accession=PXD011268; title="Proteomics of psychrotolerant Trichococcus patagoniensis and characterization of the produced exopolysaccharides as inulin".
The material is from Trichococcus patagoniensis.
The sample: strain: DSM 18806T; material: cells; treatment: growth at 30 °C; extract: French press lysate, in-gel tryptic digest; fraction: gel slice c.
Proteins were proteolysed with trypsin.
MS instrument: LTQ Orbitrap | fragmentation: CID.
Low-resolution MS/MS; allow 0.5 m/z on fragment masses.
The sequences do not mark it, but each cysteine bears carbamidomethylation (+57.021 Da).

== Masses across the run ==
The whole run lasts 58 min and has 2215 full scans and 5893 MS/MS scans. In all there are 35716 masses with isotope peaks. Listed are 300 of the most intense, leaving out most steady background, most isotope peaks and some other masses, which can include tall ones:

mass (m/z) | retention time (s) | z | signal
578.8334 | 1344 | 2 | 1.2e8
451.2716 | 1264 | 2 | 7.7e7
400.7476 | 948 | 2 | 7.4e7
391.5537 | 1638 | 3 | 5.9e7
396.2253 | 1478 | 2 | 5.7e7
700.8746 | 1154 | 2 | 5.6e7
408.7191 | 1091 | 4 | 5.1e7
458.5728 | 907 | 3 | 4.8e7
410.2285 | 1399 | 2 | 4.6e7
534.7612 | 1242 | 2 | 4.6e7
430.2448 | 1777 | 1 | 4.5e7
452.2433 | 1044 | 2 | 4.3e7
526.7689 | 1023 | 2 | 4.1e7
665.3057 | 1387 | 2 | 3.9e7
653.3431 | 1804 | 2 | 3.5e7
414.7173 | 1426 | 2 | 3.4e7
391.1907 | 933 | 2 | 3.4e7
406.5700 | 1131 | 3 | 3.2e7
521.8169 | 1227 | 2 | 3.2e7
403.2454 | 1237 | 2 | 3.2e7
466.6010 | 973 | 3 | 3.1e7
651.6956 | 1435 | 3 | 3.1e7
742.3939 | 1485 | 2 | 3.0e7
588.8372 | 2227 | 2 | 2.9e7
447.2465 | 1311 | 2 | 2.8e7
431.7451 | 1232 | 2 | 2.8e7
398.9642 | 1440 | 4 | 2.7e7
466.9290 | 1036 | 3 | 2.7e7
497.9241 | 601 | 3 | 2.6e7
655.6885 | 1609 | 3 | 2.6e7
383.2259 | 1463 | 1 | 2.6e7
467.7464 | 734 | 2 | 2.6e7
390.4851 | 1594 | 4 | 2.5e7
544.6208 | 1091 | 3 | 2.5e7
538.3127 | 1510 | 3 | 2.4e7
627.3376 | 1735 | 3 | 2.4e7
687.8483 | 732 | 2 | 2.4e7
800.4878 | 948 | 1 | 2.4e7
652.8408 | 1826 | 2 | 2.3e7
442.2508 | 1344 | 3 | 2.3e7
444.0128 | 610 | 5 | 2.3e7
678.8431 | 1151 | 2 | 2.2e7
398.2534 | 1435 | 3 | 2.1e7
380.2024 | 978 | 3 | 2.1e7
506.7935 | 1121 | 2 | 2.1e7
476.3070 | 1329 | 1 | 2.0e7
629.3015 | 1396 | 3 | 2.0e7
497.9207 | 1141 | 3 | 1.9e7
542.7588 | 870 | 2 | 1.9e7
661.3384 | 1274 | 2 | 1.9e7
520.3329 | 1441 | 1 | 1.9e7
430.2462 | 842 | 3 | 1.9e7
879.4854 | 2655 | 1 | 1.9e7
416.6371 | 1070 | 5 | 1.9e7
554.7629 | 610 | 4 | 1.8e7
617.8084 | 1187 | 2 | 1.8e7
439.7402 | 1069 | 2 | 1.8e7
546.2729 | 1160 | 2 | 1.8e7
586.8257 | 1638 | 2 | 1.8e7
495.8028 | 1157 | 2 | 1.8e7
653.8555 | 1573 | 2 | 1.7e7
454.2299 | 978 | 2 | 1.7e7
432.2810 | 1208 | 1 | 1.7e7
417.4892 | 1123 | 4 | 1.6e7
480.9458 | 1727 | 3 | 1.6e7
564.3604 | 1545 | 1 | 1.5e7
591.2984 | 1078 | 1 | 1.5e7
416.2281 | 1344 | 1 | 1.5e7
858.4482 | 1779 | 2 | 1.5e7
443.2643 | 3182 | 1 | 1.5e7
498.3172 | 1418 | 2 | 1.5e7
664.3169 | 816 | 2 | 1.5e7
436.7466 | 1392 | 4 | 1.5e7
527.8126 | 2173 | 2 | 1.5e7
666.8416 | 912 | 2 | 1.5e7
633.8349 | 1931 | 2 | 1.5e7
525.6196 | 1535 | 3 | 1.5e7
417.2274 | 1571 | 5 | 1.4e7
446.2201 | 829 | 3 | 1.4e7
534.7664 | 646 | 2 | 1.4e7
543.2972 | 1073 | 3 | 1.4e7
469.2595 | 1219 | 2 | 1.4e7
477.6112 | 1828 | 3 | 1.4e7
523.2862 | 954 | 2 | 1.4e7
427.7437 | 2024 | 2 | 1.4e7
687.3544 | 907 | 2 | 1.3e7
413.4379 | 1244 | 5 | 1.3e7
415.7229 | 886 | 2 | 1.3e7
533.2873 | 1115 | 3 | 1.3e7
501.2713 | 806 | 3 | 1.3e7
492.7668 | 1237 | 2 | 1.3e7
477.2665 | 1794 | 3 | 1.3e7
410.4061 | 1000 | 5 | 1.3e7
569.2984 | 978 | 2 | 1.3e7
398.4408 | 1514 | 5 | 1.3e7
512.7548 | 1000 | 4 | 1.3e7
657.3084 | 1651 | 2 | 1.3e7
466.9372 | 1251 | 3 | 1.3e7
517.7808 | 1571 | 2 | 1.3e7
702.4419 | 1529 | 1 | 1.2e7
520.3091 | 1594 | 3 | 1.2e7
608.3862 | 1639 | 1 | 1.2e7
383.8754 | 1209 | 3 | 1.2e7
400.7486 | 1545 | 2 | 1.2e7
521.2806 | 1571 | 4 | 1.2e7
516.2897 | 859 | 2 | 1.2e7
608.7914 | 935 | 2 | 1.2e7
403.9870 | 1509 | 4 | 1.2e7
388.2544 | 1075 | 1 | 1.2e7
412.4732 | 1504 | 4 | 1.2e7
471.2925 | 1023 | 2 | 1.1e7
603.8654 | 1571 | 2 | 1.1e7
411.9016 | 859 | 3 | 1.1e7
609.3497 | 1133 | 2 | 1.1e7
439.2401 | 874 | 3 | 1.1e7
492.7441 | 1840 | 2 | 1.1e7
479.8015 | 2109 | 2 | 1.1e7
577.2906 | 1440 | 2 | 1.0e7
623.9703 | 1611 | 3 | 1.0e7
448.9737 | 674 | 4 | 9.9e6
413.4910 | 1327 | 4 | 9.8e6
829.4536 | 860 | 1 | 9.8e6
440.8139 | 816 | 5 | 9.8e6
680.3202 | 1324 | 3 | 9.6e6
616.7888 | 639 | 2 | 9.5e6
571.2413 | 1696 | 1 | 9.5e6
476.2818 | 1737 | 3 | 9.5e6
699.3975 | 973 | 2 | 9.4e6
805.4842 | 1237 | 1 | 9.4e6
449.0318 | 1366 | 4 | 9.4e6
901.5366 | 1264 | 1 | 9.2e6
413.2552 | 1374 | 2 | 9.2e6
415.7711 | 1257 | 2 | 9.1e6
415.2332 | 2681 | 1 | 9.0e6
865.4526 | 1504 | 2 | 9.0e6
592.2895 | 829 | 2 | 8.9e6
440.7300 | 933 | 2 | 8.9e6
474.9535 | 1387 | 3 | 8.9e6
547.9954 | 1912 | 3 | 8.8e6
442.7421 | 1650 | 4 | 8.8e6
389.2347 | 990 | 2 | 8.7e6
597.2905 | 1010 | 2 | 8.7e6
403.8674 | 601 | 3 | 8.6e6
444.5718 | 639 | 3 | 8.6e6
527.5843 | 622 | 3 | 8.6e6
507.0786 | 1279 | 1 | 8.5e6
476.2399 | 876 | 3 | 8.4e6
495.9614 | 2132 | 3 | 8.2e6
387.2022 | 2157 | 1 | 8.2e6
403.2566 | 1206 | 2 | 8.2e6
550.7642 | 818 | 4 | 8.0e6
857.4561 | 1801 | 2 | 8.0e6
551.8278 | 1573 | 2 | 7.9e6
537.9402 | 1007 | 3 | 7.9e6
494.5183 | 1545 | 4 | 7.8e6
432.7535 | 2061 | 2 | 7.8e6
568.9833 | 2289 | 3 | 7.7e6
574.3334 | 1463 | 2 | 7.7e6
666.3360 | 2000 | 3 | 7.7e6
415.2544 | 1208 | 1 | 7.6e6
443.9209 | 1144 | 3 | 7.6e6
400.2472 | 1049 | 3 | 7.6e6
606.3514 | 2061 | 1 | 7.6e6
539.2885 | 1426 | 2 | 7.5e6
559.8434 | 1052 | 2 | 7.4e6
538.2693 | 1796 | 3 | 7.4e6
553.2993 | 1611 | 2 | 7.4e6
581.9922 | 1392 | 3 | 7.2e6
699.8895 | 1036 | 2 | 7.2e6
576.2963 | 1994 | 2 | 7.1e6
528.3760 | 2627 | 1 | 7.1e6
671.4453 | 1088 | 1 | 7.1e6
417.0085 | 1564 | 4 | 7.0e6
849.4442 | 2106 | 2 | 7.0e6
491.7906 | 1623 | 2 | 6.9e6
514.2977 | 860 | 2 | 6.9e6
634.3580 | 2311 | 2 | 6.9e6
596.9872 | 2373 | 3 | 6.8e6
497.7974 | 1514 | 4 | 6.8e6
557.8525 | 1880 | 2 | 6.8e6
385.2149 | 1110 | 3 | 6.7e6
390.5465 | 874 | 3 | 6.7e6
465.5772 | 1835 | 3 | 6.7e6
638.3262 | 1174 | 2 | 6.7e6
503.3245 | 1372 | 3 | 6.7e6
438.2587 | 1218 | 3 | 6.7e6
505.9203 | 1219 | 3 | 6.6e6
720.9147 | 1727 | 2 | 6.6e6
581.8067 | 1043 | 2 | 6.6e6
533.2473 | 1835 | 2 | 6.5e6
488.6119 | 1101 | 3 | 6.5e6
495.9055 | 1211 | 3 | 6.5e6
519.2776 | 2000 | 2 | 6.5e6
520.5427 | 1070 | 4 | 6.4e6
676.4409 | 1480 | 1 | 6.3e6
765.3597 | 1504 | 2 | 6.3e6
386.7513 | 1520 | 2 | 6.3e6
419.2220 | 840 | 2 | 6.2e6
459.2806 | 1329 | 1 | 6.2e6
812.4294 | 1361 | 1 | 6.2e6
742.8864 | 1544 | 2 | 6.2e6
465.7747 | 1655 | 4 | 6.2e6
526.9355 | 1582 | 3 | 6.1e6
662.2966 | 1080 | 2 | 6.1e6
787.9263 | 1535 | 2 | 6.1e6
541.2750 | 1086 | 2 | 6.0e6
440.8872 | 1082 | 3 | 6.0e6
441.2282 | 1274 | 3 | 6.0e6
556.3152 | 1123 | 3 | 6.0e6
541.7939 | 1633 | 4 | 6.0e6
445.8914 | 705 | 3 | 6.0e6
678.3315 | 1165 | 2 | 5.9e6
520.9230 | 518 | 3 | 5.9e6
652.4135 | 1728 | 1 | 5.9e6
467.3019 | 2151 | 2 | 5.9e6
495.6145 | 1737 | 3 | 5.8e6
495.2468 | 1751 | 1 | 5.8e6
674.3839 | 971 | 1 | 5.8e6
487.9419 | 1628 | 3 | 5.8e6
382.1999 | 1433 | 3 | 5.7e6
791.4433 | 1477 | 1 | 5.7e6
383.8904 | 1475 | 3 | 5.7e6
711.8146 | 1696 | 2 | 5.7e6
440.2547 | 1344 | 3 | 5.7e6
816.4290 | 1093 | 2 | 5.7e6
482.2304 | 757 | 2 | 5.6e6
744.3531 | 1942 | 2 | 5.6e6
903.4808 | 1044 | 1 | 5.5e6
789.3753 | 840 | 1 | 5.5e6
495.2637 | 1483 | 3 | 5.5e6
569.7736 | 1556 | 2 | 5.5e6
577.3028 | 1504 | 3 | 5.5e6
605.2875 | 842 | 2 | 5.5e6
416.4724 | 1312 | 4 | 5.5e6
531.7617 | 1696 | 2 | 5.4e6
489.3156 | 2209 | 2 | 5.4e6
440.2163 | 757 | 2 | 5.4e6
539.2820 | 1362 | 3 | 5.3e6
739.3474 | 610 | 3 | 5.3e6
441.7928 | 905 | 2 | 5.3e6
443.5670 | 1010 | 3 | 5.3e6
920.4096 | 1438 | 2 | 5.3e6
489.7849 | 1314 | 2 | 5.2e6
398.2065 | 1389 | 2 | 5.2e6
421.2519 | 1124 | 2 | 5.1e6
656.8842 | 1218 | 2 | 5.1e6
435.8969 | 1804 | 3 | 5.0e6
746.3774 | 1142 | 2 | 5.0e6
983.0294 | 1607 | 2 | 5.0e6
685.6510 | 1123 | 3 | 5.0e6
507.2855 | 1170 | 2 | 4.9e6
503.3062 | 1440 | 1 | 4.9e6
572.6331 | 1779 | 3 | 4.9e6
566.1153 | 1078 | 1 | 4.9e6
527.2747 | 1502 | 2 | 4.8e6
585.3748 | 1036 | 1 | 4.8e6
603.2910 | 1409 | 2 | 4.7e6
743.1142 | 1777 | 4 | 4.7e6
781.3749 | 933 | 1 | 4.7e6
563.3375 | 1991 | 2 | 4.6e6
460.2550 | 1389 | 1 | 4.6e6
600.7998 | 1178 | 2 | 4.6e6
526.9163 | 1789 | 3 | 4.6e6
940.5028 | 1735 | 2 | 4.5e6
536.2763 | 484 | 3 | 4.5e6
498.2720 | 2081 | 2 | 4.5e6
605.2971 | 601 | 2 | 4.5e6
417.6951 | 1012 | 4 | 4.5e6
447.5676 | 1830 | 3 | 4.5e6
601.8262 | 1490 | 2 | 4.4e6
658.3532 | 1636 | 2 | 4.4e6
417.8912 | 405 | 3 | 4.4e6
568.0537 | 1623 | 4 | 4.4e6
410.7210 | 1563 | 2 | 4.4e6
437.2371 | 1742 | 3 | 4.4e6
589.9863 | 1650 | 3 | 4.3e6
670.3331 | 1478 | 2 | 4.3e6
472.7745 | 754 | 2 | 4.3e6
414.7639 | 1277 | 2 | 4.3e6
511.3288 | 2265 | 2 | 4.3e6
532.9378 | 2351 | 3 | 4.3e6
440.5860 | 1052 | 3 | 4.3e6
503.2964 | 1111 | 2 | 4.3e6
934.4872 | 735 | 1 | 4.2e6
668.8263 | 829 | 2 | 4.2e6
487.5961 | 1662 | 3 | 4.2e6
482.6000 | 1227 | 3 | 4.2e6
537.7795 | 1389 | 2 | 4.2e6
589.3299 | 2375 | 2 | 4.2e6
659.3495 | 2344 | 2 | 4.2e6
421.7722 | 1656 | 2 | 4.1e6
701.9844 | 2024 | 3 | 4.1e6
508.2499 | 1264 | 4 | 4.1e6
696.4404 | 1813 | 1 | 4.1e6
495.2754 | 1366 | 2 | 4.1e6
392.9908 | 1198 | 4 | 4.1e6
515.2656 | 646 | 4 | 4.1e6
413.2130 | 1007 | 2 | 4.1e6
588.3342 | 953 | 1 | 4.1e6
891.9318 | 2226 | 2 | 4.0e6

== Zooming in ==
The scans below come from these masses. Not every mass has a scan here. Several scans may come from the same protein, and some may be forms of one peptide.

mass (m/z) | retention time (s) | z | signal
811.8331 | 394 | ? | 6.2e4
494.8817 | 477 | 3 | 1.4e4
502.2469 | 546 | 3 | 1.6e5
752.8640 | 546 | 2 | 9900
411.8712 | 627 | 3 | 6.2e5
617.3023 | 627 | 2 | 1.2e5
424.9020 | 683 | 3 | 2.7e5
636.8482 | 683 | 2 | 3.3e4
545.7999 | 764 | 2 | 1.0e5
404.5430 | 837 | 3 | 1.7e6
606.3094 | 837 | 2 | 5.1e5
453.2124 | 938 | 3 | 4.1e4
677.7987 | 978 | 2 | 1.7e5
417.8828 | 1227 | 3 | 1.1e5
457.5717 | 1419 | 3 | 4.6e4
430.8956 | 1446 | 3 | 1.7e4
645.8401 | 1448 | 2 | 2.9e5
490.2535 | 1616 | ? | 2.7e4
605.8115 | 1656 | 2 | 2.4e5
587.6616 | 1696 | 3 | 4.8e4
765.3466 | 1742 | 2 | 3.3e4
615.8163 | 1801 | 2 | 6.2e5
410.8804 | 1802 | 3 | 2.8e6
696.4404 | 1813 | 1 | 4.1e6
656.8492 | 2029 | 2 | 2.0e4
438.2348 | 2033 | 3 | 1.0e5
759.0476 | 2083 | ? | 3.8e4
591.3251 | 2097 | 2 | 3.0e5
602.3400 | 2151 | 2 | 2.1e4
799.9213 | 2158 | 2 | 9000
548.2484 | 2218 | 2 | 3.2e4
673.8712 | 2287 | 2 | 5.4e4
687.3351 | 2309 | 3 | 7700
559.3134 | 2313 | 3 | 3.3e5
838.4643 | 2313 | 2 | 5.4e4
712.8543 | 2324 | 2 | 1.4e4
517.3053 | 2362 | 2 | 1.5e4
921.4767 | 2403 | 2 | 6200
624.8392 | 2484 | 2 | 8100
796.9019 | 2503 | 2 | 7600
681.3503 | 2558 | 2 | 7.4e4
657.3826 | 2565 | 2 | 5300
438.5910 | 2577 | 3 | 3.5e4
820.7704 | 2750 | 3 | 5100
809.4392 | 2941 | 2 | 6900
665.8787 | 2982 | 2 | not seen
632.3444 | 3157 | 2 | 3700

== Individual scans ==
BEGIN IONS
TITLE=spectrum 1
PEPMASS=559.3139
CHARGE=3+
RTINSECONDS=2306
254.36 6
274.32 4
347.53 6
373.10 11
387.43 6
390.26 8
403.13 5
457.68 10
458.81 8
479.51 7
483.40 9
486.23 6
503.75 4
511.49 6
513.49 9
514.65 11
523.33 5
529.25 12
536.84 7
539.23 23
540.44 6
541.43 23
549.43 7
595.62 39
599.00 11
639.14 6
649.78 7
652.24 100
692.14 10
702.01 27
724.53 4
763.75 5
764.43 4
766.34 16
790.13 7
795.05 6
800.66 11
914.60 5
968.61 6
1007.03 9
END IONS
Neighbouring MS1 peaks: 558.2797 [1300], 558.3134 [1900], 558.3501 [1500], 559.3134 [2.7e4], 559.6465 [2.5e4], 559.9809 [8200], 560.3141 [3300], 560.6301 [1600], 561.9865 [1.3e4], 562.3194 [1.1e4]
Matched peaks: 373.10 = b4, 390.26 = y3, 483.40 = b10-H2O++, 486.23 = b5, 503.75 = y9++, 511.49 = y14+++, 539.23 = y10++, 595.62 = y11++, 652.24 = y12++, 702.01 = y13++, 766.34 = y14++, 795.05 = y15++
Interpretation: SGEVLLATVLTSDKSR
Chance of being right: 99%
Source protein: Uncharacterized protein (C8U37_12048, A0A2T5IDB9)

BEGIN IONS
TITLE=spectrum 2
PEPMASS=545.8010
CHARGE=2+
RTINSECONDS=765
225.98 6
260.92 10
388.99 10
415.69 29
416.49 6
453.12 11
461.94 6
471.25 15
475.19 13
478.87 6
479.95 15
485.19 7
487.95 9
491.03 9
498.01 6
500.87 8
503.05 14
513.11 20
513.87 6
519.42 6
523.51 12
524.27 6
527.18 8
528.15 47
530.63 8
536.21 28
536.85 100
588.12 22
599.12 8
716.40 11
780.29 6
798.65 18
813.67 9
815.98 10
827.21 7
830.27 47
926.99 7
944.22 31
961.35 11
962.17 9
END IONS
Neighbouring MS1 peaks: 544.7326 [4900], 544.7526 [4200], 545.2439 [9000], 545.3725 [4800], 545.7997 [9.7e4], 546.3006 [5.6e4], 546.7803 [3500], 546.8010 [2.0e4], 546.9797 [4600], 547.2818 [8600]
Matched peaks: 260.92 = b2, 415.69 = y7++, 471.25 = y8-H2O++, 475.19 = y4, 479.95 = y8++, 485.19 = b4-H2O, 503.05 = b4, 536.85 = prec-H2O++, 588.12 = y5, 599.12 = b5-NH3, 716.40 = y6, 830.27 = y7, 944.22 = b8
Interpretation: MENKLTVQK
Chance of being right: 99%
Source protein: Glycine--tRNA ligase alpha subunit (glyQ, A0A2T5IKB3)

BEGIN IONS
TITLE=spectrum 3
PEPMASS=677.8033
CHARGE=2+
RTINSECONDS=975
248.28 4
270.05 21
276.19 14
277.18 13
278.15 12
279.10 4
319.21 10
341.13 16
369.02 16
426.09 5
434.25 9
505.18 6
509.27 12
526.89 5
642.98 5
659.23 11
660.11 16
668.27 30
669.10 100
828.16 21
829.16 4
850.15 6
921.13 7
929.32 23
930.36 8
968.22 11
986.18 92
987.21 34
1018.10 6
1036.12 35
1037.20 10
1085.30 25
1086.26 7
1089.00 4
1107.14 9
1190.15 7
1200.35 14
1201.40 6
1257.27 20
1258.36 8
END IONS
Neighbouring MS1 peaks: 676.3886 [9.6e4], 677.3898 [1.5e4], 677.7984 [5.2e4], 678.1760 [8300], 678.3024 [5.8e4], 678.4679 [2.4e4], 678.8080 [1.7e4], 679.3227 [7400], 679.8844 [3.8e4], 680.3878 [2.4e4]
Matched peaks: 270.05 = b3, 319.21 = y3, 341.13 = a4, 369.02 = b4, 426.09 = b5, 434.25 = y4, 505.18 = y5, 509.27 = b6-H2O, 526.89 = b6, 668.27 = y6, 828.16 = y7, 829.16 = y7 13C, 850.15 = b8, 921.13 = b9, 929.32 = y8, 930.36 = y8 13C, 968.22 = y9-H2O, 986.18 = y9, 987.21 = y9 13C, 1018.10 = b10-H2O, 1036.12 = b10, 1037.20 = b10 13C, 1085.30 = y10, 1086.26 = y10 13C, 1107.14 = b11, 1190.15 = b12-H2O, 1200.35 = y11, 1201.40 = y11 13C, 1257.27 = y12, 1258.36 = y12 13C
Interpretation: PGDVGTCYADATK
Chance of being right: 99%
Source protein: UDP-glucose 4-epimerase (C8U37_102143, A0A2T5IQG9)

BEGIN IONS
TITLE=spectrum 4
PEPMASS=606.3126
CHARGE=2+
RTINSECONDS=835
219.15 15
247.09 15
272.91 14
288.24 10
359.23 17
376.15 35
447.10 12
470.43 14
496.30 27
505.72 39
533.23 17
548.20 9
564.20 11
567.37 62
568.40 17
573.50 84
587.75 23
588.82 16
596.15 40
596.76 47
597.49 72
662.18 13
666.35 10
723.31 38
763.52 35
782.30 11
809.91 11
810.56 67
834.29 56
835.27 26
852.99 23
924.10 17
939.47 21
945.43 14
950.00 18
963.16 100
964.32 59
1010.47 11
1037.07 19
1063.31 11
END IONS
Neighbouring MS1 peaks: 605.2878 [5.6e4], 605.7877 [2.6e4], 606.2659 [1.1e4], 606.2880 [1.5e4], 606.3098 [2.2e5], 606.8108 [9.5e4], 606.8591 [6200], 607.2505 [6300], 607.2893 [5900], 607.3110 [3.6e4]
Matched peaks: 272.91 = b3, 288.24 = y2, 359.23 = y3, 470.43 = y9++, 496.30 = y4, 505.72 = y10++, 567.37 = y5, 568.40 = y5 13C, 597.49 = prec-H2O++, 666.35 = y6, 723.31 = y7, 810.56 = y8, 939.47 = y9, 1010.47 = y10
Interpretation: SNAESGVAHAIR
Chance of being right: 99%
Source protein: Sugar-phosphatase (C8U37_11727, A0A2T5IF16)

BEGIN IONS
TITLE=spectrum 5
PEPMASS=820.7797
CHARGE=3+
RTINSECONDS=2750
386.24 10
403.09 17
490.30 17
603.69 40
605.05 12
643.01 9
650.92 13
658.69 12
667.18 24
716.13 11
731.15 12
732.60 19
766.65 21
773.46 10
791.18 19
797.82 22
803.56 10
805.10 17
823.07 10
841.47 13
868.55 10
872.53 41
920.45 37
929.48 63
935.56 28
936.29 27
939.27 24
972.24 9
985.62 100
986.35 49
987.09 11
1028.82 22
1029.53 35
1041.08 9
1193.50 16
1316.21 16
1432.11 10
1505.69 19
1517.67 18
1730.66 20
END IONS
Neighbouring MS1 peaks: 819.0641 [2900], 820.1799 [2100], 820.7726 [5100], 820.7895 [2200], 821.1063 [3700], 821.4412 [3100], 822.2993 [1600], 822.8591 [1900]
Matched peaks: 386.24 = y3-NH3, 403.09 = y3, 490.30 = y4, 605.05 = b6, 658.69 = b13++, 716.13 = y6 or b14++, 766.65 = y22+++ or b15++, 791.18 = b8, 872.53 = b17++, 920.45 = b18-H2O++, 929.48 = b18++, 986.35 = b19++, 1029.53 = y9
Interpretation: YAAEGIADLKANVDTLVIISNNR
Chance of being right: 90%
Source protein: Cell division protein FtsZ (ftsZ, A0A2T5IR51)

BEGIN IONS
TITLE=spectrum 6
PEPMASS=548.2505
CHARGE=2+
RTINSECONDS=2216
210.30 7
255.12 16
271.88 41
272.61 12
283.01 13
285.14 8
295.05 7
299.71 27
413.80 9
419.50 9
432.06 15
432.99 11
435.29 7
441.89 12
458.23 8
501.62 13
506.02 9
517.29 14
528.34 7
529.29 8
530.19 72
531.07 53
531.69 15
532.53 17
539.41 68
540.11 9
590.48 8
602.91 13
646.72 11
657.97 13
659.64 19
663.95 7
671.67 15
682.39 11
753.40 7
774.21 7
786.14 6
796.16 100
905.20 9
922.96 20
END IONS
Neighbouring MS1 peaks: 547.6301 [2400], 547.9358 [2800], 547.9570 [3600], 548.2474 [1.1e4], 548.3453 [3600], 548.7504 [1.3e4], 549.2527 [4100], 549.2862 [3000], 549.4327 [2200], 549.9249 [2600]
Matched peaks: 271.88 = a2, 285.14 = y2, 432.06 = y3, 539.41 = prec-H2O++, 682.39 = y5, 796.16 = y6
Interpretation: WLNSYFEH
Chance of being right: 95%
Source protein: Peptidase M50-like protein (C8U37_101171, A0A2T5IR82)

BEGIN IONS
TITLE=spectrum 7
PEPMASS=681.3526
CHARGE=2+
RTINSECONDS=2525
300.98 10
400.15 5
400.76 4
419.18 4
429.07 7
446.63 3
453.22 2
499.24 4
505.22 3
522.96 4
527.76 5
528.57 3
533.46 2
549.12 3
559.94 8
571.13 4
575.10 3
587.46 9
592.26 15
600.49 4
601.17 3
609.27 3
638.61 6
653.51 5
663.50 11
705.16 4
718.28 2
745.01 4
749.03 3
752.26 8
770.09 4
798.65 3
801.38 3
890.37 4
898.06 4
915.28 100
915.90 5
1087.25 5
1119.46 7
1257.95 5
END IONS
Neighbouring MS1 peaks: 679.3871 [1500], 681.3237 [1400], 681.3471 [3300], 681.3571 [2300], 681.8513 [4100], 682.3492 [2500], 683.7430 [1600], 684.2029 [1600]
Matched peaks: 419.18 = a4, 429.07 = b4-H2O, 505.22 = y4, 559.94 = y10++, 575.10 = y5-NH3, 592.26 = y5, 705.16 = y6, 752.26 = b7-H2O, 770.09 = b7, 801.38 = y7-NH3, 915.28 = y8, 1087.25 = b10, 1119.46 = y10
Interpretation: ELGFPLLSDDQK
Chance of being right: 99%
Source protein: Glycine--tRNA ligase alpha subunit (glyQ, A0A2T5IKB3)

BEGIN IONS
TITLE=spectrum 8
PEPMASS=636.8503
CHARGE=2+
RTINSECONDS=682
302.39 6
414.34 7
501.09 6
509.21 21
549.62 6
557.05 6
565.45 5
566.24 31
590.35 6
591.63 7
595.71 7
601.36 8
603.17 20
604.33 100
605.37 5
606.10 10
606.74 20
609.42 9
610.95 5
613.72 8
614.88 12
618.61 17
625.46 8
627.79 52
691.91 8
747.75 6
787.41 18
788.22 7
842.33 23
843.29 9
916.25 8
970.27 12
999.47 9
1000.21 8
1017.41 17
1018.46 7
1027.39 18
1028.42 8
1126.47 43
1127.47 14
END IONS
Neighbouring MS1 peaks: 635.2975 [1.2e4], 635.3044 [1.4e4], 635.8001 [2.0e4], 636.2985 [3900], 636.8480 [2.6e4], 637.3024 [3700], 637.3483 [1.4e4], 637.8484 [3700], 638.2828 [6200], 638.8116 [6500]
Matched peaks: 509.21 = y9++, 566.24 = y10++, 601.36 = y11++, 627.79 = prec-H2O++, 787.41 = y7, 788.22 = y7 13C, 842.33 = b8, 843.29 = b8 13C, 916.25 = y8, 970.27 = b9, 999.47 = y9-H2O or a10, 1017.41 = y9, 1018.46 = y9 13C, 1027.39 = b10, 1028.42 = b10 13C, 1126.47 = b11, 1127.47 = b11 13C
Interpretation: AAITEAREQGVK
Chance of being right: 99%
Source protein: Sugar-phosphatase (C8U37_11727, A0A2T5IF16)

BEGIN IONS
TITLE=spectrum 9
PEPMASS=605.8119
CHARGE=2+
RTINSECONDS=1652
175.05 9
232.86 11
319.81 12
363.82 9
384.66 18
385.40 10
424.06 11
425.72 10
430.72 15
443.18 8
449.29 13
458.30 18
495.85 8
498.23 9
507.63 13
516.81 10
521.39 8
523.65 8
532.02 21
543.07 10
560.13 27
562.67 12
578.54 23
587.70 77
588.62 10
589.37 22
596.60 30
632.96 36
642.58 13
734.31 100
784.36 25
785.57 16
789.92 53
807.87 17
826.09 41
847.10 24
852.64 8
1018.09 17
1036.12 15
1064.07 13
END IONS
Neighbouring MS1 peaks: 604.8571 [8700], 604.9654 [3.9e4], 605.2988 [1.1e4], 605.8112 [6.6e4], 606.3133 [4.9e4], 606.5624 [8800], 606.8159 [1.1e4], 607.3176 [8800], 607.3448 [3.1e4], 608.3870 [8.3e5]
Matched peaks: 175.05 = y1, 363.82 = b3, 424.06 = y7++, 532.02 = y4, 560.13 = b5-H2O, 596.60 = prec-H2O++, 632.96 = y5, 734.31 = y6, 826.09 = b7, 847.10 = y7, 1036.12 = b9
Interpretation: ESFITTM(+15.99)PIR
Chance of being right: 99%
Source protein: Sugar-phosphatase (C8U37_11727, A0A2T5IF16)

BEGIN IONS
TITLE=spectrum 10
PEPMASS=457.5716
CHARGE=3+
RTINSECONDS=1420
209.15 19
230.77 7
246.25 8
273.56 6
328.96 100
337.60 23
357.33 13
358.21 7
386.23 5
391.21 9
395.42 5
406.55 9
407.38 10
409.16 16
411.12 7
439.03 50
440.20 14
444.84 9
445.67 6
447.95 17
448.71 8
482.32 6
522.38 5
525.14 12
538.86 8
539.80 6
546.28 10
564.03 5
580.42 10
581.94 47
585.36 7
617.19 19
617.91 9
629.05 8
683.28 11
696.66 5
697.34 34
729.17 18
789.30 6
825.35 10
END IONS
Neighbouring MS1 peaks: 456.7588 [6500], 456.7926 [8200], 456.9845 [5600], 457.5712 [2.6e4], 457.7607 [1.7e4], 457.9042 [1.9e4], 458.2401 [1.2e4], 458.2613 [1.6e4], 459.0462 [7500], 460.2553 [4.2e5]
Matched peaks: 209.15 = b2, 246.25 = y2, 273.56 = y4++, 337.60 = y5++, 386.23 = y6-H2O++, 391.21 = y3-H2O, 395.42 = y6++, 409.16 = y3, 525.14 = y8++, 546.28 = y4, 581.94 = y9++, 617.19 = y10++, 697.34 = b6, 789.30 = y6, 825.35 = b7
Interpretation: HALFLDQHYAR
Chance of being right: 99%
Source protein: 4-amino-4-deoxychorismate lyase (C8U37_12431, A0A2T5IBB7)

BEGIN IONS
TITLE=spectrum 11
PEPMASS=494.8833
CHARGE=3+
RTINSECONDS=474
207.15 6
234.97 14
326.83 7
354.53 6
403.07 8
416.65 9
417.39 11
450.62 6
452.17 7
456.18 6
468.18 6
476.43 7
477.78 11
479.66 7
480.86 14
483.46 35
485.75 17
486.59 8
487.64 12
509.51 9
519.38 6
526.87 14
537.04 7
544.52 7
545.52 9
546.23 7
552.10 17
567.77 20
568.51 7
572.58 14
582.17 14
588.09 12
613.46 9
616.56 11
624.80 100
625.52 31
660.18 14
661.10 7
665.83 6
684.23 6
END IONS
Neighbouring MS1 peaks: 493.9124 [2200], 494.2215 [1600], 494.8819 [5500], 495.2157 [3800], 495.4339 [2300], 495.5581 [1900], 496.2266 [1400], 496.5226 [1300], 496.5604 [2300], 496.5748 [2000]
Matched peaks: 207.15 = a2, 234.97 = b2, 452.17 = y7++, 487.64 = y8++, 567.77 = y9++ or b10-H2O++, 624.80 = y10++, 660.18 = y11++
Interpretation: YANCANPSCNRR
Chance of being right: 90%
Source protein: tRNA uridine(34) hydroxylase (trhO, A0A2T5IKI9)

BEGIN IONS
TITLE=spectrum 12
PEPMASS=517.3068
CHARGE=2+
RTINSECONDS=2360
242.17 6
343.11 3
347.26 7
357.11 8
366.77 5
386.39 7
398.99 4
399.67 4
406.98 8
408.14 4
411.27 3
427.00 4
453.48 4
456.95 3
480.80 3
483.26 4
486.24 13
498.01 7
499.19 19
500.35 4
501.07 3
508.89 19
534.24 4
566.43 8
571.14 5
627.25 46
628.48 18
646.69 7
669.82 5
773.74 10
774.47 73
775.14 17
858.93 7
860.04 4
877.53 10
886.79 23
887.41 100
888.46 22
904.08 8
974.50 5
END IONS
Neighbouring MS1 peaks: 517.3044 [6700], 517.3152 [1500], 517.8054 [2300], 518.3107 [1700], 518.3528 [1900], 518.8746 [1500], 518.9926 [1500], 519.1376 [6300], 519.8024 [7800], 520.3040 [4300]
Matched peaks: 242.17 = y2-H2O, 357.11 = a3, 406.98 = y3, 627.25 = b5, 774.47 = b6, 877.53 = y7, 887.41 = b7, 888.46 = b7 13C
Interpretation: RDILEFLK
Chance of being right: 98%
Source protein: DeoR family transcriptional regulator (C8U37_11261, A0A2T5IJ15)

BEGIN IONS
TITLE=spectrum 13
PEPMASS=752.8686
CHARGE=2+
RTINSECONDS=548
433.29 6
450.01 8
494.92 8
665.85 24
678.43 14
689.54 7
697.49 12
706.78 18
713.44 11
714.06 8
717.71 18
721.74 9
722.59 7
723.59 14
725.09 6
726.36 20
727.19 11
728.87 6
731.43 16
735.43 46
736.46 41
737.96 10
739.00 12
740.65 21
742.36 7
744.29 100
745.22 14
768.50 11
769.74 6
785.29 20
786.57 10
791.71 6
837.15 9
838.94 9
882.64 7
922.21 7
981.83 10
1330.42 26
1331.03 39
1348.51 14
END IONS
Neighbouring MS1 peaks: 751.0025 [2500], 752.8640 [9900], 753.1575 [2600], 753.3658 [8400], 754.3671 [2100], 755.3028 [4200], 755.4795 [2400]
Matched peaks: 450.01 = y7++, 665.85 = b12++, 785.29 = y6, 922.21 = b9, 1330.42 = b12
Interpretation: SAGYQVNTTHRDR
Chance of being right: 90%
Source protein: UPF0042 nucleotide-binding protein (C8U37_106123, A0A2T5IME8)

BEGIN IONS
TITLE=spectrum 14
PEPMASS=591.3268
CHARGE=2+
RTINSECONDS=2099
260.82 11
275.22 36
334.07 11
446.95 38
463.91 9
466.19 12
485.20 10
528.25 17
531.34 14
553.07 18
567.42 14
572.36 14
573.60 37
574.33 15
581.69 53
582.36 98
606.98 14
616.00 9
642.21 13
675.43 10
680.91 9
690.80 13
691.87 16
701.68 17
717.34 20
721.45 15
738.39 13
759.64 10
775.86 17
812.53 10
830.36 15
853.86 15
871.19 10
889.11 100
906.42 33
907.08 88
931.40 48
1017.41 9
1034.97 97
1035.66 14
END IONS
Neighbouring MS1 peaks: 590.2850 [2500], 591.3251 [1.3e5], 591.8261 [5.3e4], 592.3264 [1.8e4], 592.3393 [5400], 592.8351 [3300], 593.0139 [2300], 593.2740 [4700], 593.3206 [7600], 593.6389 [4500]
Matched peaks: 275.22 = y2, 334.07 = b3-H2O, 466.19 = y8++, 582.36 = prec-H2O++, 717.34 = y6, 830.36 = y7, 931.40 = y8, 1017.41 = b9-H2O, 1035.66 = b9
Interpretation: SYTITDIIKQ
Chance of being right: 99%
Source protein: GntR family transcriptional regulator (C8U37_12012, A0A2T5ID70)

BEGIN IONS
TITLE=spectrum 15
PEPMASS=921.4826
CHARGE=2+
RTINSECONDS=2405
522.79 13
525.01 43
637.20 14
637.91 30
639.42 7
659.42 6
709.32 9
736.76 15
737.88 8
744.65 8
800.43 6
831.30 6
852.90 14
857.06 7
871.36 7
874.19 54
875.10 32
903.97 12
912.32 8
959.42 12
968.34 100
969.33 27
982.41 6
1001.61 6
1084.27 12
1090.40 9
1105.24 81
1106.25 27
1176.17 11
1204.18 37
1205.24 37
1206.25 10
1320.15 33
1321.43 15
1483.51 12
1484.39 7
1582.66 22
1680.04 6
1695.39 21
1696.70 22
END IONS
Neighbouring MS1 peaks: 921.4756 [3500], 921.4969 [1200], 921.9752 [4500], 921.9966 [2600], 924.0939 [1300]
Matched peaks: 525.01 = b5, 637.20 = y5, 637.91 = b6, 659.42 = y11++, 709.32 = a7, 744.65 = y13++, 871.36 = y7, 874.19 = b8, 875.10 = b8 13C, 912.32 = prec-H2O++, 968.34 = y8, 969.33 = y8 13C, 1105.24 = y9, 1106.25 = y9 13C, 1204.18 = y10, 1205.24 = b11, 1206.25 = b11 13C, 1320.15 = b12, 1483.51 = b13, 1484.39 = b13 13C, 1582.66 = b14, 1695.39 = b15
Interpretation: (-17.03)-QIENGLVHPAYDYVLK
Chance of being right: 99%
Source protein: Glycine--tRNA ligase alpha subunit (glyQ, A0A2T5IKB3)

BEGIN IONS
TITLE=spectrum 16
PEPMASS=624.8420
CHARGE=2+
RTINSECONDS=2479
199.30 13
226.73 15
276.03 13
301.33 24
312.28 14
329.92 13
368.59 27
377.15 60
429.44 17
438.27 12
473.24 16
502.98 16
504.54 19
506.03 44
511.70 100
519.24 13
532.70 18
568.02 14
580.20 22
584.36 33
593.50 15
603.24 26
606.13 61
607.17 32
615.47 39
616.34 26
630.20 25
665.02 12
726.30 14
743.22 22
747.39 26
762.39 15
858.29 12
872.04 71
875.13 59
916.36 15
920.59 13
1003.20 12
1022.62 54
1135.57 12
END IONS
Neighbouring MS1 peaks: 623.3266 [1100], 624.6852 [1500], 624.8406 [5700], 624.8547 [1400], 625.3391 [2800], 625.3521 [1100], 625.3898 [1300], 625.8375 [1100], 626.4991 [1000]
Matched peaks: 377.15 = y3, 438.27 = y7++, 506.03 = y4, 511.70 = y8++, 568.02 = y9++, 615.47 = prec-H2O++, 630.20 = b5, 726.30 = b6-NH3, 743.22 = b6, 747.39 = y6, 858.29 = y7-NH3, 875.13 = y7, 1003.20 = b8, 1022.62 = y8, 1135.57 = y9
Interpretation: LLFQQLEMAR
Chance of being right: 99%
Source protein: Peptidase M50-like protein (C8U37_101171, A0A2T5IR82)

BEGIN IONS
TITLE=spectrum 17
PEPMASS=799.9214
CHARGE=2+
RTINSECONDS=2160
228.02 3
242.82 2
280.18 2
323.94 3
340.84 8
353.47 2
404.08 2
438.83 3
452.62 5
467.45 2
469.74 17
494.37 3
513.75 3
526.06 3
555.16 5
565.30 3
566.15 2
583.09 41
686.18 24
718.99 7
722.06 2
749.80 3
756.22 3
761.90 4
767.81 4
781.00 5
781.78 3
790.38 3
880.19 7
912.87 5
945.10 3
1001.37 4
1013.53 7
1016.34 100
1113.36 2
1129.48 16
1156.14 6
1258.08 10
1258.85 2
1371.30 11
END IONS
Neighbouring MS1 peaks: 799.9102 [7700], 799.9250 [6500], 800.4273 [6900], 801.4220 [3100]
Matched peaks: 228.02 = b2, 323.94 = b3-NH3, 340.84 = b3, 404.08 = y3, 555.16 = a5, 583.09 = b5, 686.18 = y12++, 718.99 = y6, 880.19 = b8, 1016.34 = y9, 1129.48 = y10, 1371.30 = y12
Interpretation: NIIEIPLSDAEQEK
Chance of being right: 90%
Source protein: L-lactate dehydrogenase (ldh, A0A2T5IPC0)

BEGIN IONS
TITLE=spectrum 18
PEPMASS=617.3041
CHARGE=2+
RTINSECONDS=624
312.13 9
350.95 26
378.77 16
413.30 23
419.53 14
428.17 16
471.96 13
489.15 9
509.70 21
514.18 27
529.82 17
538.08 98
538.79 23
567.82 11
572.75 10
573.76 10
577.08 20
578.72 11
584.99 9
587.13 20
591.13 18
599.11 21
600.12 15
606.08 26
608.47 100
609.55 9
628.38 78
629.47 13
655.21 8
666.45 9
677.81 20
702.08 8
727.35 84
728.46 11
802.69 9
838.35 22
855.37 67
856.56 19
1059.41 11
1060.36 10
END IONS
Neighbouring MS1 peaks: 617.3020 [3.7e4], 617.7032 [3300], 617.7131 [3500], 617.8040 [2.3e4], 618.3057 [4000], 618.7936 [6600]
Matched peaks: 312.13 = y2, 413.30 = y3, 428.17 = y7++, 489.15 = b5-H2O, 509.70 = y8++, 514.18 = y4, 538.08 = y9++, 606.08 = b6, 608.47 = prec-H2O++, 628.38 = y5, 629.47 = y5 13C, 727.35 = y6, 728.46 = y6 13C, 838.35 = y7-NH3, 855.37 = y7, 856.56 = y7 13C, 1059.41 = b10
Interpretation: SAGYQVNTTHR
Chance of being right: 99%
Source protein: UPF0042 nucleotide-binding protein (C8U37_106123, A0A2T5IME8)

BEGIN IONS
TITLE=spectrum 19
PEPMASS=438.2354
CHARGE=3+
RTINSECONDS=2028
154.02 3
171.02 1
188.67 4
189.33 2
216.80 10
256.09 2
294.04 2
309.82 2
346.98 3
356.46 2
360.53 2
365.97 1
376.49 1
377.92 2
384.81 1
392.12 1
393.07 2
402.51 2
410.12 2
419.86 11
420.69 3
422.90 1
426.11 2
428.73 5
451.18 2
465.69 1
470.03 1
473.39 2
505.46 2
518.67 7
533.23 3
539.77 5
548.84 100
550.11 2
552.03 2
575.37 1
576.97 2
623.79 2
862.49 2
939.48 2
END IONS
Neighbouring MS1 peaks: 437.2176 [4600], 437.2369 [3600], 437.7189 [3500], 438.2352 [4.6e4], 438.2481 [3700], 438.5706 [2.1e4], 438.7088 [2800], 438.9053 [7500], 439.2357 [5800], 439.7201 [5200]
Matched peaks: 539.77 = y9-H2O++, 548.84 = y9++, 862.49 = y7, 939.48 = b8
Interpretation: SEPHFLEVLNK
Chance of being right: 95%
Source protein: Sugar-phosphatase (C8U37_11727, A0A2T5IF16)

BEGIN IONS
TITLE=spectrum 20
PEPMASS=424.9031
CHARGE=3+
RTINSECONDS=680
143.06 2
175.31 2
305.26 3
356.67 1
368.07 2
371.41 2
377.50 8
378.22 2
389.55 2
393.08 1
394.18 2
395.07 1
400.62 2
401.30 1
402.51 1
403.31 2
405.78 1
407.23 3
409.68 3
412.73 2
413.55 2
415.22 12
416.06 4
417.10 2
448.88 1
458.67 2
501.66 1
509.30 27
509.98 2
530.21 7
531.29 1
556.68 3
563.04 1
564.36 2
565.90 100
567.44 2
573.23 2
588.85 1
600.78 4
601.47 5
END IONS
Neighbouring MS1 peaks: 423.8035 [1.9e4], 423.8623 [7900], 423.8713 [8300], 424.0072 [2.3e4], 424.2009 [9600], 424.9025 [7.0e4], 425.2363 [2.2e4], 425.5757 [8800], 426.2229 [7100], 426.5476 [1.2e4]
The same neutral mass as scan 8, in a different charge state and at about the same time. The peaks in common include that scan's y9++, y10++ and y11++.
Matched peaks: 143.06 = b2, 377.50 = y10+++, 509.30 = y9++, 565.90 = y10++, 601.47 = y11++
Interpretation: AAITEAREQGVK
Chance of being right: 90%
Source protein: Sugar-phosphatase (C8U37_11727, A0A2T5IF16)

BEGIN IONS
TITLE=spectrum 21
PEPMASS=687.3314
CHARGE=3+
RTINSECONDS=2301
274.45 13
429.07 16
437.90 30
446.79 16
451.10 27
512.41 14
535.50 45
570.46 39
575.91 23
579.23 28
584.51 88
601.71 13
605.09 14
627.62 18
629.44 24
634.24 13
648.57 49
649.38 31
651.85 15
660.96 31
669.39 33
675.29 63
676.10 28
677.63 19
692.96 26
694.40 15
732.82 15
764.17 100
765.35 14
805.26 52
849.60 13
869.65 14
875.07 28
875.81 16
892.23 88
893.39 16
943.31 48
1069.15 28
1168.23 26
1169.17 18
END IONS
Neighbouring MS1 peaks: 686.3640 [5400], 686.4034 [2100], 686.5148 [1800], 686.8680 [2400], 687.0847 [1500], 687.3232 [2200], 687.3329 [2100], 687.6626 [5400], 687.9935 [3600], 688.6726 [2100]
Matched peaks: 446.79 = y7++, 451.10 = y3, 535.50 = b9++, 575.91 = b10-H2O++, 579.23 = y4, 584.51 = b10++, 648.57 = b11++, 675.29 = b12-H2O++, 692.96 = y5, 732.82 = b13-NH3++ or b13-H2O++, 764.17 = y6, 765.35 = y6 13C, 805.26 = b14++, 869.65 = b15++, 875.81 = y14-H2O++, 892.23 = y7, 893.39 = y7 13C, 943.31 = b16++
Interpretation: M(+15.99)SGIHWIDLVQANQEM(+15.99)R
Chance of being right: 99%
Source protein: tRNA dimethylallyltransferase (miaA, A0A2T5IKG0)

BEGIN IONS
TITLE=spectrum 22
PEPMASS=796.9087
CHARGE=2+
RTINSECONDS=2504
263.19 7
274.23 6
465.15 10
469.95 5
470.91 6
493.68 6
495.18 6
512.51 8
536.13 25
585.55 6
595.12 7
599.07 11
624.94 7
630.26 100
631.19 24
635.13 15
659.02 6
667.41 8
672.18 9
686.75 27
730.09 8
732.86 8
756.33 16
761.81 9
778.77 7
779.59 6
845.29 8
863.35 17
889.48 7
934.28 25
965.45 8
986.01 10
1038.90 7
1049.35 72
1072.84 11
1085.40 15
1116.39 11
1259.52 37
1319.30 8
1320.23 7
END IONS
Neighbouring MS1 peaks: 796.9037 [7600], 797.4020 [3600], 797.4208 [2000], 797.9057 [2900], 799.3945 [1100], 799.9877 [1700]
Matched peaks: 274.23 = y2, 536.13 = y4, 630.26 = y11++, 635.13 = y5, 686.75 = y12++, 863.35 = y7, 934.28 = y8, 1049.35 = y9, 1259.52 = y11
Interpretation: YGLPIDADIVM(+15.99)DVR
Chance of being right: 99%
Source protein: UPF0042 nucleotide-binding protein (C8U37_106123, A0A2T5IME8)

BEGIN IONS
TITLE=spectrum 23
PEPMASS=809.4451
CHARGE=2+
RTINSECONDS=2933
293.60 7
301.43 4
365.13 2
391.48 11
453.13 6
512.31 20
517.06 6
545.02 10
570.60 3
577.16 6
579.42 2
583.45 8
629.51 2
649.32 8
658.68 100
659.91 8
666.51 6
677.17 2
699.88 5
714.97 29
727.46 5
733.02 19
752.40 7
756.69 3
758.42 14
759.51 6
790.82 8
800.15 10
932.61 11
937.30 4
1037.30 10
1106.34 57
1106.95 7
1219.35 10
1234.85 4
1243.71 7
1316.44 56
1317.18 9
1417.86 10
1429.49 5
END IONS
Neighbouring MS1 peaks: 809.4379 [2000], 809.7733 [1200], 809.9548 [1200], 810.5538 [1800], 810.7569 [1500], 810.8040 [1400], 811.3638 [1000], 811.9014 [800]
Matched peaks: 365.13 = y3, 512.31 = b5, 545.02 = y10-H2O++, 577.16 = y5-H2O, 649.32 = y6-NH3, 658.68 = y12++, 666.51 = y6, 800.15 = prec-H2O++, 1106.34 = y10, 1316.44 = y12
Interpretation: TSLPLPETIAETFAK
Chance of being right: 99%
Source protein: DegV family protein with EDD domain (C8U37_12034, A0A2T5IDA6)

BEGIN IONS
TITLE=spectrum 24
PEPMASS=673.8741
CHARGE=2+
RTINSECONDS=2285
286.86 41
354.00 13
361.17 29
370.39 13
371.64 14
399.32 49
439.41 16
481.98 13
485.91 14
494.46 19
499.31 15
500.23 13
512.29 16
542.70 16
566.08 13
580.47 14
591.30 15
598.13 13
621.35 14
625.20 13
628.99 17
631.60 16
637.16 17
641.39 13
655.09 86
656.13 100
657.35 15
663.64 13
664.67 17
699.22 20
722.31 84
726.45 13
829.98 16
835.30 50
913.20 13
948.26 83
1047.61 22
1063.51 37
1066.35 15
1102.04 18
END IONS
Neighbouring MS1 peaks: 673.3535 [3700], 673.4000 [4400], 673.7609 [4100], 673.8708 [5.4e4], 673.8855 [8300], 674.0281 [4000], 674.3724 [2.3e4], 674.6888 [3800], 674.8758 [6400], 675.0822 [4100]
Matched peaks: 361.17 = y3, 399.32 = b4, 494.46 = b5-H2O, 512.29 = b5, 621.35 = y5, 625.20 = b6, 664.67 = prec-H2O++, 722.31 = y6, 726.45 = b7, 835.30 = y7, 948.26 = y8, 1047.61 = y9
Interpretation: LEGVLLTM(+15.99)LDAR
Chance of being right: 99%
Source protein: Sporulation initiation inhibitor protein Soj (C8U37_11312, A0A2T5IIF2)

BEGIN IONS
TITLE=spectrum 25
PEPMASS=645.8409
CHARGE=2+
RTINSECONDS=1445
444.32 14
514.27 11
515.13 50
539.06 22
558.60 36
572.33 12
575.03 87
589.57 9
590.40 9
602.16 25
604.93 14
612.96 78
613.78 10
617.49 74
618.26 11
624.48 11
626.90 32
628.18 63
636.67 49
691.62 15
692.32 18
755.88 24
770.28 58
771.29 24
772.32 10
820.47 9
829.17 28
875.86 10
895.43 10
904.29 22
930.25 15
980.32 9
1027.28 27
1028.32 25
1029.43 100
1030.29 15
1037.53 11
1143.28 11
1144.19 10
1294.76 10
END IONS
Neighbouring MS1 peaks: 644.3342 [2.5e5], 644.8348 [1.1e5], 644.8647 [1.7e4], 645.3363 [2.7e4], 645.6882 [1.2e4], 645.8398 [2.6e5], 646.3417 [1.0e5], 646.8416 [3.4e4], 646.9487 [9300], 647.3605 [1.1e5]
Matched peaks: 539.06 = y11++, 572.33 = y6, 617.49 = y13++, 636.67 = prec-H2O++, 829.17 = y9, 930.25 = y10
Interpretation: GVGM(+15.99)TGEAAAGLIK
Chance of being right: 99%
Source protein: V/A-type H+-transporting ATPase subunit K (C8U37_101250, A0A2T5IRF5)

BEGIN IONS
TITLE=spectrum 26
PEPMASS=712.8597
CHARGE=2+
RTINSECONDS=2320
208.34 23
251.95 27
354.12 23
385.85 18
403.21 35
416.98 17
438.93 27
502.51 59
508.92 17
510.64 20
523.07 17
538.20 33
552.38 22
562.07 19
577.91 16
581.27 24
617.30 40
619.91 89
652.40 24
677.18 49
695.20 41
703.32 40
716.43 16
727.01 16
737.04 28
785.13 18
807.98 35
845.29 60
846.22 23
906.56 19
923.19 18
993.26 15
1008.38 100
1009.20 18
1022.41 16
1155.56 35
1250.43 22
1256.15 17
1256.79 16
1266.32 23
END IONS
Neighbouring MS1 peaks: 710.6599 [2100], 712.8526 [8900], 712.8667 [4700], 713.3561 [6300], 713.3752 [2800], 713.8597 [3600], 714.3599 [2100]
Matched peaks: 251.95 = b3-H2O, 403.21 = y3, 416.98 = b4, 502.51 = y4, 552.38 = a5, 562.07 = b5-H2O, 617.30 = y5, 619.91 = y10-H2O++, 677.18 = y11++, 716.43 = y6, 845.29 = y7, 846.22 = y7 13C, 923.19 = b8, 1008.38 = y8, 1009.20 = y8 13C, 1022.41 = b9, 1155.56 = y9, 1250.43 = b11, 1256.79 = y10
Interpretation: APTFYEVDVLDR
Chance of being right: 99%
Source protein: UDP-glucose 4-epimerase (C8U37_102143, A0A2T5IQG9)

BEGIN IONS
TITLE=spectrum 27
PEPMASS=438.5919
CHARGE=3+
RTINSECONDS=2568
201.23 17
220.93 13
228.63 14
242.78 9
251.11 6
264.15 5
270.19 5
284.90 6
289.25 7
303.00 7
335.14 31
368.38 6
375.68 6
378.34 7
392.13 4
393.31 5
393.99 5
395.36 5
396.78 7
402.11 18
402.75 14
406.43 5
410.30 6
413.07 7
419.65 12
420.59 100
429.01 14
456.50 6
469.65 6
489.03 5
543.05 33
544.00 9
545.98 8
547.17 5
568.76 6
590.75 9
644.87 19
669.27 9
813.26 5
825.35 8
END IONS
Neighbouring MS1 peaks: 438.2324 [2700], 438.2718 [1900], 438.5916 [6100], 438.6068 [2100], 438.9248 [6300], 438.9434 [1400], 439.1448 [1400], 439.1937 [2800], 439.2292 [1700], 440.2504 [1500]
Matched peaks: 251.11 = y4++, 335.14 = y6++, 402.11 = y3, 413.07 = y8++, 469.65 = y9++, 489.03 = b4, 543.05 = y10++, 545.98 = b5, 669.27 = y6, 813.26 = b8, 825.35 = y8
Interpretation: DIFIGVPAVINR
Chance of being right: 99%
Source protein: L-lactate dehydrogenase (ldh, A0A2T5IPC0)

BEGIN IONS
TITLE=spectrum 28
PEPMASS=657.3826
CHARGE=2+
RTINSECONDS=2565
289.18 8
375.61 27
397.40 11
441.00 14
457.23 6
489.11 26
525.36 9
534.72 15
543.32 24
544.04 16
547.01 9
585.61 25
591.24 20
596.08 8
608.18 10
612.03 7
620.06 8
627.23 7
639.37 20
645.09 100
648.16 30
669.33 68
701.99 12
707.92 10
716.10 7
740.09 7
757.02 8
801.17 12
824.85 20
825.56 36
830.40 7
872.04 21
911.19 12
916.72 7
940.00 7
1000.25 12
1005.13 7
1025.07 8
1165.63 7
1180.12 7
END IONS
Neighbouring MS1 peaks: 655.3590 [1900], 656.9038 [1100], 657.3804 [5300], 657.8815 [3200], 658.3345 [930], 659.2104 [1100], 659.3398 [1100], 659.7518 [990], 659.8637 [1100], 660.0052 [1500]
The same neutral mass as scan 27, in a different charge state and at about the same time. Recurring here: that scan's b4, y6, y8 and y10++.
Matched peaks: 289.18 = y2, 489.11 = b4, 543.32 = y10++, 627.23 = b6-H2O, 645.09 = b6, 648.16 = prec-H2O++, 669.33 = y6, 825.56 = y8
Interpretation: DIFIGVPAVINR
Chance of being right: 90%
Source protein: L-lactate dehydrogenase (ldh, A0A2T5IPC0)

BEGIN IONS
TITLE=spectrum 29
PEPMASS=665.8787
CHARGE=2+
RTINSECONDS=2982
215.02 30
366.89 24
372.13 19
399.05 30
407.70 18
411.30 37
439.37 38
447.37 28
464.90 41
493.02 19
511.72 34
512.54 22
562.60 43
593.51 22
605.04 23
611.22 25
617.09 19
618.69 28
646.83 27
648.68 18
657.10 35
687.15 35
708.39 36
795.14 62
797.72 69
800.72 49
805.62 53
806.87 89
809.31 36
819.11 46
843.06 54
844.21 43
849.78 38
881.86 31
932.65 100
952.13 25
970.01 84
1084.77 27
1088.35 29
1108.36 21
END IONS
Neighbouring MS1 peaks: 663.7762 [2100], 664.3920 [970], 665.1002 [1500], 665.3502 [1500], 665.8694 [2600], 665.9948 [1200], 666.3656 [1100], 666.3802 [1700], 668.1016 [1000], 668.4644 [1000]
Relative to scan 24, the neutral mass is about 15.99 Da lighter. Recurring here: scan 24's b4. Moved by the same mass: scan 24's y5 to 605.04, y7 to 819.11, y8 to 932.65.
Matched peaks: 215.02 = a2, 399.05 = b4, 605.04 = y5, 657.10 = prec-H2O++, 819.11 = y7, 932.65 = y8, 1088.35 = y10
Interpretation: LEGVLLTMLDAR
Chance of being right: 90%
Source protein: Sporulation initiation inhibitor protein Soj (C8U37_11312, A0A2T5IIF2)

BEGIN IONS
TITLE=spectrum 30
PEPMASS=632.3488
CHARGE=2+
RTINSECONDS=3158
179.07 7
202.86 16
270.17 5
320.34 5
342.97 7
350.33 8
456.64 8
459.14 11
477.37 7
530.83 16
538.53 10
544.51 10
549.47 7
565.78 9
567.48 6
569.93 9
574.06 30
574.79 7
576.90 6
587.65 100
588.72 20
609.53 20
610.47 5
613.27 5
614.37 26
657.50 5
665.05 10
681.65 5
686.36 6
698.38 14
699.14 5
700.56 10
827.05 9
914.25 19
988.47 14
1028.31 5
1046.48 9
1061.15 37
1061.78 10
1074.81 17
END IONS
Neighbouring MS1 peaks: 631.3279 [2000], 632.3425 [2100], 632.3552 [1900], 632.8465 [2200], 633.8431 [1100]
Matched peaks: 202.86 = y2, 342.97 = a3, 587.65 = b10++, 665.05 = y6, 698.38 = b6, 827.05 = b7, 914.25 = b8, 1061.15 = b9
Interpretation: KIEDLVESFLA
Chance of being right: 99%
Source protein: tRNA dimethylallyltransferase (miaA, A0A2T5IKG0)

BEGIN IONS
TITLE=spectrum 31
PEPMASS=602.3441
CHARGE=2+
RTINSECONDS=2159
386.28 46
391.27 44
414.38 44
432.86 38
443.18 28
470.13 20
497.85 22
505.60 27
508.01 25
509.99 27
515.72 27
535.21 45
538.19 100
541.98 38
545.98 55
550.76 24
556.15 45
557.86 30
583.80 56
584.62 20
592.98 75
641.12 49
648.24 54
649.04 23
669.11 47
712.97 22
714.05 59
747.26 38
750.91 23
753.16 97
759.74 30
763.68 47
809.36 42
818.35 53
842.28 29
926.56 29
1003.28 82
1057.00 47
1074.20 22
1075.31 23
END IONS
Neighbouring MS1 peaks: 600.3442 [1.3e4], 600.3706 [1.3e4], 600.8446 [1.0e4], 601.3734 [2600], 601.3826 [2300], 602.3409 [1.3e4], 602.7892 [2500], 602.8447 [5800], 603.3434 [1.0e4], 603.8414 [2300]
Matched peaks: 386.28 = b5, 391.27 = y3, 535.21 = y5, 538.19 = b7-H2O, 545.98 = y12++, 556.15 = b7, 592.98 = prec-H2O++, 648.24 = y6, 669.11 = b8, 747.26 = y7, 818.35 = y8, 926.56 = b11, 1003.28 = y11
Interpretation: LSGGAAVIGSIMK
Chance of being right: 99%
Source protein: DegV family protein with EDD domain (C8U37_106165, A0A2T5IMH1)

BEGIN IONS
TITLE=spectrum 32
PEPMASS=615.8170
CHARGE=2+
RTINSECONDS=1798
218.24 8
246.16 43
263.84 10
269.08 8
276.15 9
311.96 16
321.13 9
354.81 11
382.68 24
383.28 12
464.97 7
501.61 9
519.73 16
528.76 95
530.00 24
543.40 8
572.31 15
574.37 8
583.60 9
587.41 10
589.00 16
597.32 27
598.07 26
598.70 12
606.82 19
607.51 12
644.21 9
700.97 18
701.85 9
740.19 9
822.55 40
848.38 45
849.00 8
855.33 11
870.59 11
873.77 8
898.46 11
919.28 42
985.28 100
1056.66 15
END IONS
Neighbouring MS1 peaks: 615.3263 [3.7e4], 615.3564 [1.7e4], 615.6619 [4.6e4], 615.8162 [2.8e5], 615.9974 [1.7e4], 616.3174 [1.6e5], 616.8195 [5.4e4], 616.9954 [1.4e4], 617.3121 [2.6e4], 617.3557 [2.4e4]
Matched peaks: 246.16 = y2, 311.96 = b3, 383.28 = b4, 528.76 = y9++ or b10++, 572.31 = y10++, 587.41 = y5, 606.82 = prec-H2O++, 644.21 = b6, 740.19 = b7-NH3, 848.38 = y7, 870.59 = b8, 919.28 = y8, 985.28 = b9, 1056.66 = y9 or b10
Interpretation: SSHAFNLLDAR
Chance of being right: 99%
Source protein: Glycine--tRNA ligase alpha subunit (glyQ, A0A2T5IKB3)

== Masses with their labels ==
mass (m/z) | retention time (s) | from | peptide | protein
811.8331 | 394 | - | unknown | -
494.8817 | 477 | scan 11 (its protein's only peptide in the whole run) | YANCANPSCNRR | trhO (rests on one peptide)
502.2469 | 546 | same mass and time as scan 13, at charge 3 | SAGYQVNTTHRDR | UPF0042 nucleotide-binding protein (A0A2T5IME8)
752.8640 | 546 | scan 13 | SAGYQVNTTHRDR | UPF0042 nucleotide-binding protein (A0A2T5IME8)
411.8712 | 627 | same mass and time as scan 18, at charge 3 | SAGYQVNTTHR | UPF0042 nucleotide-binding protein (A0A2T5IME8)
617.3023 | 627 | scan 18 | SAGYQVNTTHR | UPF0042 nucleotide-binding protein (A0A2T5IME8)
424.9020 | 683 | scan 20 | AAITEAREQGVK | Sugar-phosphatase (A0A2T5IF16)
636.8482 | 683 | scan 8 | AAITEAREQGVK | Sugar-phosphatase (A0A2T5IF16)
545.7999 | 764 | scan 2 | MENKLTVQK | glyQ
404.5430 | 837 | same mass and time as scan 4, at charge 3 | SNAESGVAHAIR | Sugar-phosphatase (A0A2T5IF16)
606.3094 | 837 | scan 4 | SNAESGVAHAIR | Sugar-phosphatase (A0A2T5IF16)
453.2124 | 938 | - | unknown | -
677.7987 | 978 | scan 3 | PGDVGTCYADATK | UDP-glucose 4-epimerase (A0A2T5IQG9)
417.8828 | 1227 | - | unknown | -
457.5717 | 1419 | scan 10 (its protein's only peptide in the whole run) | HALFLDQHYAR | 4-amino-4-deoxychorismate lyase (A0A2T5IBB7) (rests on one peptide)
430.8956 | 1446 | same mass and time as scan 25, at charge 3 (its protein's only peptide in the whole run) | GVGM(+15.99)TGEAAAGLIK | V/A-type H+-transporting ATPase subunit K (A0A2T5IRF5) (rests on one peptide)
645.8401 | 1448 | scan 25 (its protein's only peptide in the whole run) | GVGM(+15.99)TGEAAAGLIK | V/A-type H+-transporting ATPase subunit K (A0A2T5IRF5) (rests on one peptide)
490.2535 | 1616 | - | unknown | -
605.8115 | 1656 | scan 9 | ESFITTM(+15.99)PIR | Sugar-phosphatase (A0A2T5IF16)
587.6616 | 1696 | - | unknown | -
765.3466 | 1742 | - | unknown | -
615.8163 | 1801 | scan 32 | SSHAFNLLDAR | glyQ
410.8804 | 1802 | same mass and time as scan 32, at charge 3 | SSHAFNLLDAR | glyQ
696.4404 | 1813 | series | likely a PEG-type polymer or detergent, one of a series with steps of C2H4O | -
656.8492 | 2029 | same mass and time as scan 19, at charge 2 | SEPHFLEVLNK | Sugar-phosphatase (A0A2T5IF16)
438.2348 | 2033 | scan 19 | SEPHFLEVLNK | Sugar-phosphatase (A0A2T5IF16)
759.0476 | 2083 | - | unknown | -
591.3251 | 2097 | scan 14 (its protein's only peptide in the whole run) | SYTITDIIKQ | GntR family transcriptional regulator (A0A2T5ID70) (rests on one peptide)
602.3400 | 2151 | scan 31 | LSGGAAVIGSIMK | DegV family protein with EDD domain (A0A2T5IMH1)
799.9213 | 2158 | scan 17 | NIIEIPLSDAEQEK | ldh
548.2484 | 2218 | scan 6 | WLNSYFEH | Peptidase M50-like protein (A0A2T5IR82)
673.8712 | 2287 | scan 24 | LEGVLLTM(+15.99)LDAR | Sporulation initiation inhibitor protein Soj (A0A2T5IIF2)
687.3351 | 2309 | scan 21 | M(+15.99)SGIHWIDLVQANQEM(+15.99)R | miaA
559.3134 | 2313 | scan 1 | SGEVLLATVLTSDKSR | Uncharacterized protein (A0A2T5IDB9)
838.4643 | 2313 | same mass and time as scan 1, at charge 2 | SGEVLLATVLTSDKSR | Uncharacterized protein (A0A2T5IDB9)
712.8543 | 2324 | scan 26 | APTFYEVDVLDR | UDP-glucose 4-epimerase (A0A2T5IQG9)
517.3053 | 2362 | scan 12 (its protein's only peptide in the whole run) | RDILEFLK | DeoR family transcriptional regulator (A0A2T5IJ15) (rests on one peptide)
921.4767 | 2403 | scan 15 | (-17.03)-QIENGLVHPAYDYVLK | glyQ
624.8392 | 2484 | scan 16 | LLFQQLEMAR | Peptidase M50-like protein (A0A2T5IR82)
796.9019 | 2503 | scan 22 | YGLPIDADIVM(+15.99)DVR | UPF0042 nucleotide-binding protein (A0A2T5IME8)
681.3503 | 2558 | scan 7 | ELGFPLLSDDQK | glyQ
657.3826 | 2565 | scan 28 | DIFIGVPAVINR | ldh
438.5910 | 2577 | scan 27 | DIFIGVPAVINR | ldh
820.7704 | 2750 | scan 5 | YAAEGIADLKANVDTLVIISNNR | ftsZ
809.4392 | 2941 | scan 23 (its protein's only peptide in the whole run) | TSLPLPETIAETFAK | DegV family protein with EDD domain (A0A2T5IDA6) (rests on one peptide)
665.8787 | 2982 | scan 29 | LEGVLLTMLDAR | Sporulation initiation inhibitor protein Soj (A0A2T5IIF2)
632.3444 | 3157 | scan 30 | KIEDLVESFLA | miaA

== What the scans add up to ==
- Scans 2, 7, 15 and 32: 4 peptides of Glycine--tRNA ligase alpha subunit (glyQ, A0A2T5IKB3). These scans cover residues 1-9, 227-253 and 285-296 of its 303 residues.
- Scans 3 and 26: 2 peptides of UDP-glucose 4-epimerase (C8U37_102143, A0A2T5IQG9). These scans cover residues 51-62 and 292-304 of its 337 residues.
- Scans 4, 8, 9, 19 and 20: 4 peptides of Sugar-phosphatase (C8U37_11727, A0A2T5IF16). These scans cover residues 27-38, 129-138, 183-193 and 254-265 of its 270 residues.
- Scans 6 and 16: 2 peptides of Peptidase M50-like protein (C8U37_101171, A0A2T5IR82). These scans cover residues 191-200 and 356-363 of its 363 residues.
- Scans 13, 18 and 22: 3 peptides of UPF0042 nucleotide-binding protein (C8U37_106123, A0A2T5IME8). These scans cover residues 178-191 and 274-286 of its 296 residues.
- Scans 17, 27 and 28: 2 peptides of L-lactate dehydrogenase (ldh, A0A2T5IPC0). These scans cover residues 272-283 and 288-301 of its 325 residues.
- Scans 21 and 30: 2 peptides of tRNA dimethylallyltransferase (miaA, A0A2T5IKG0). These scans cover residues 289-316 of its 316 residues.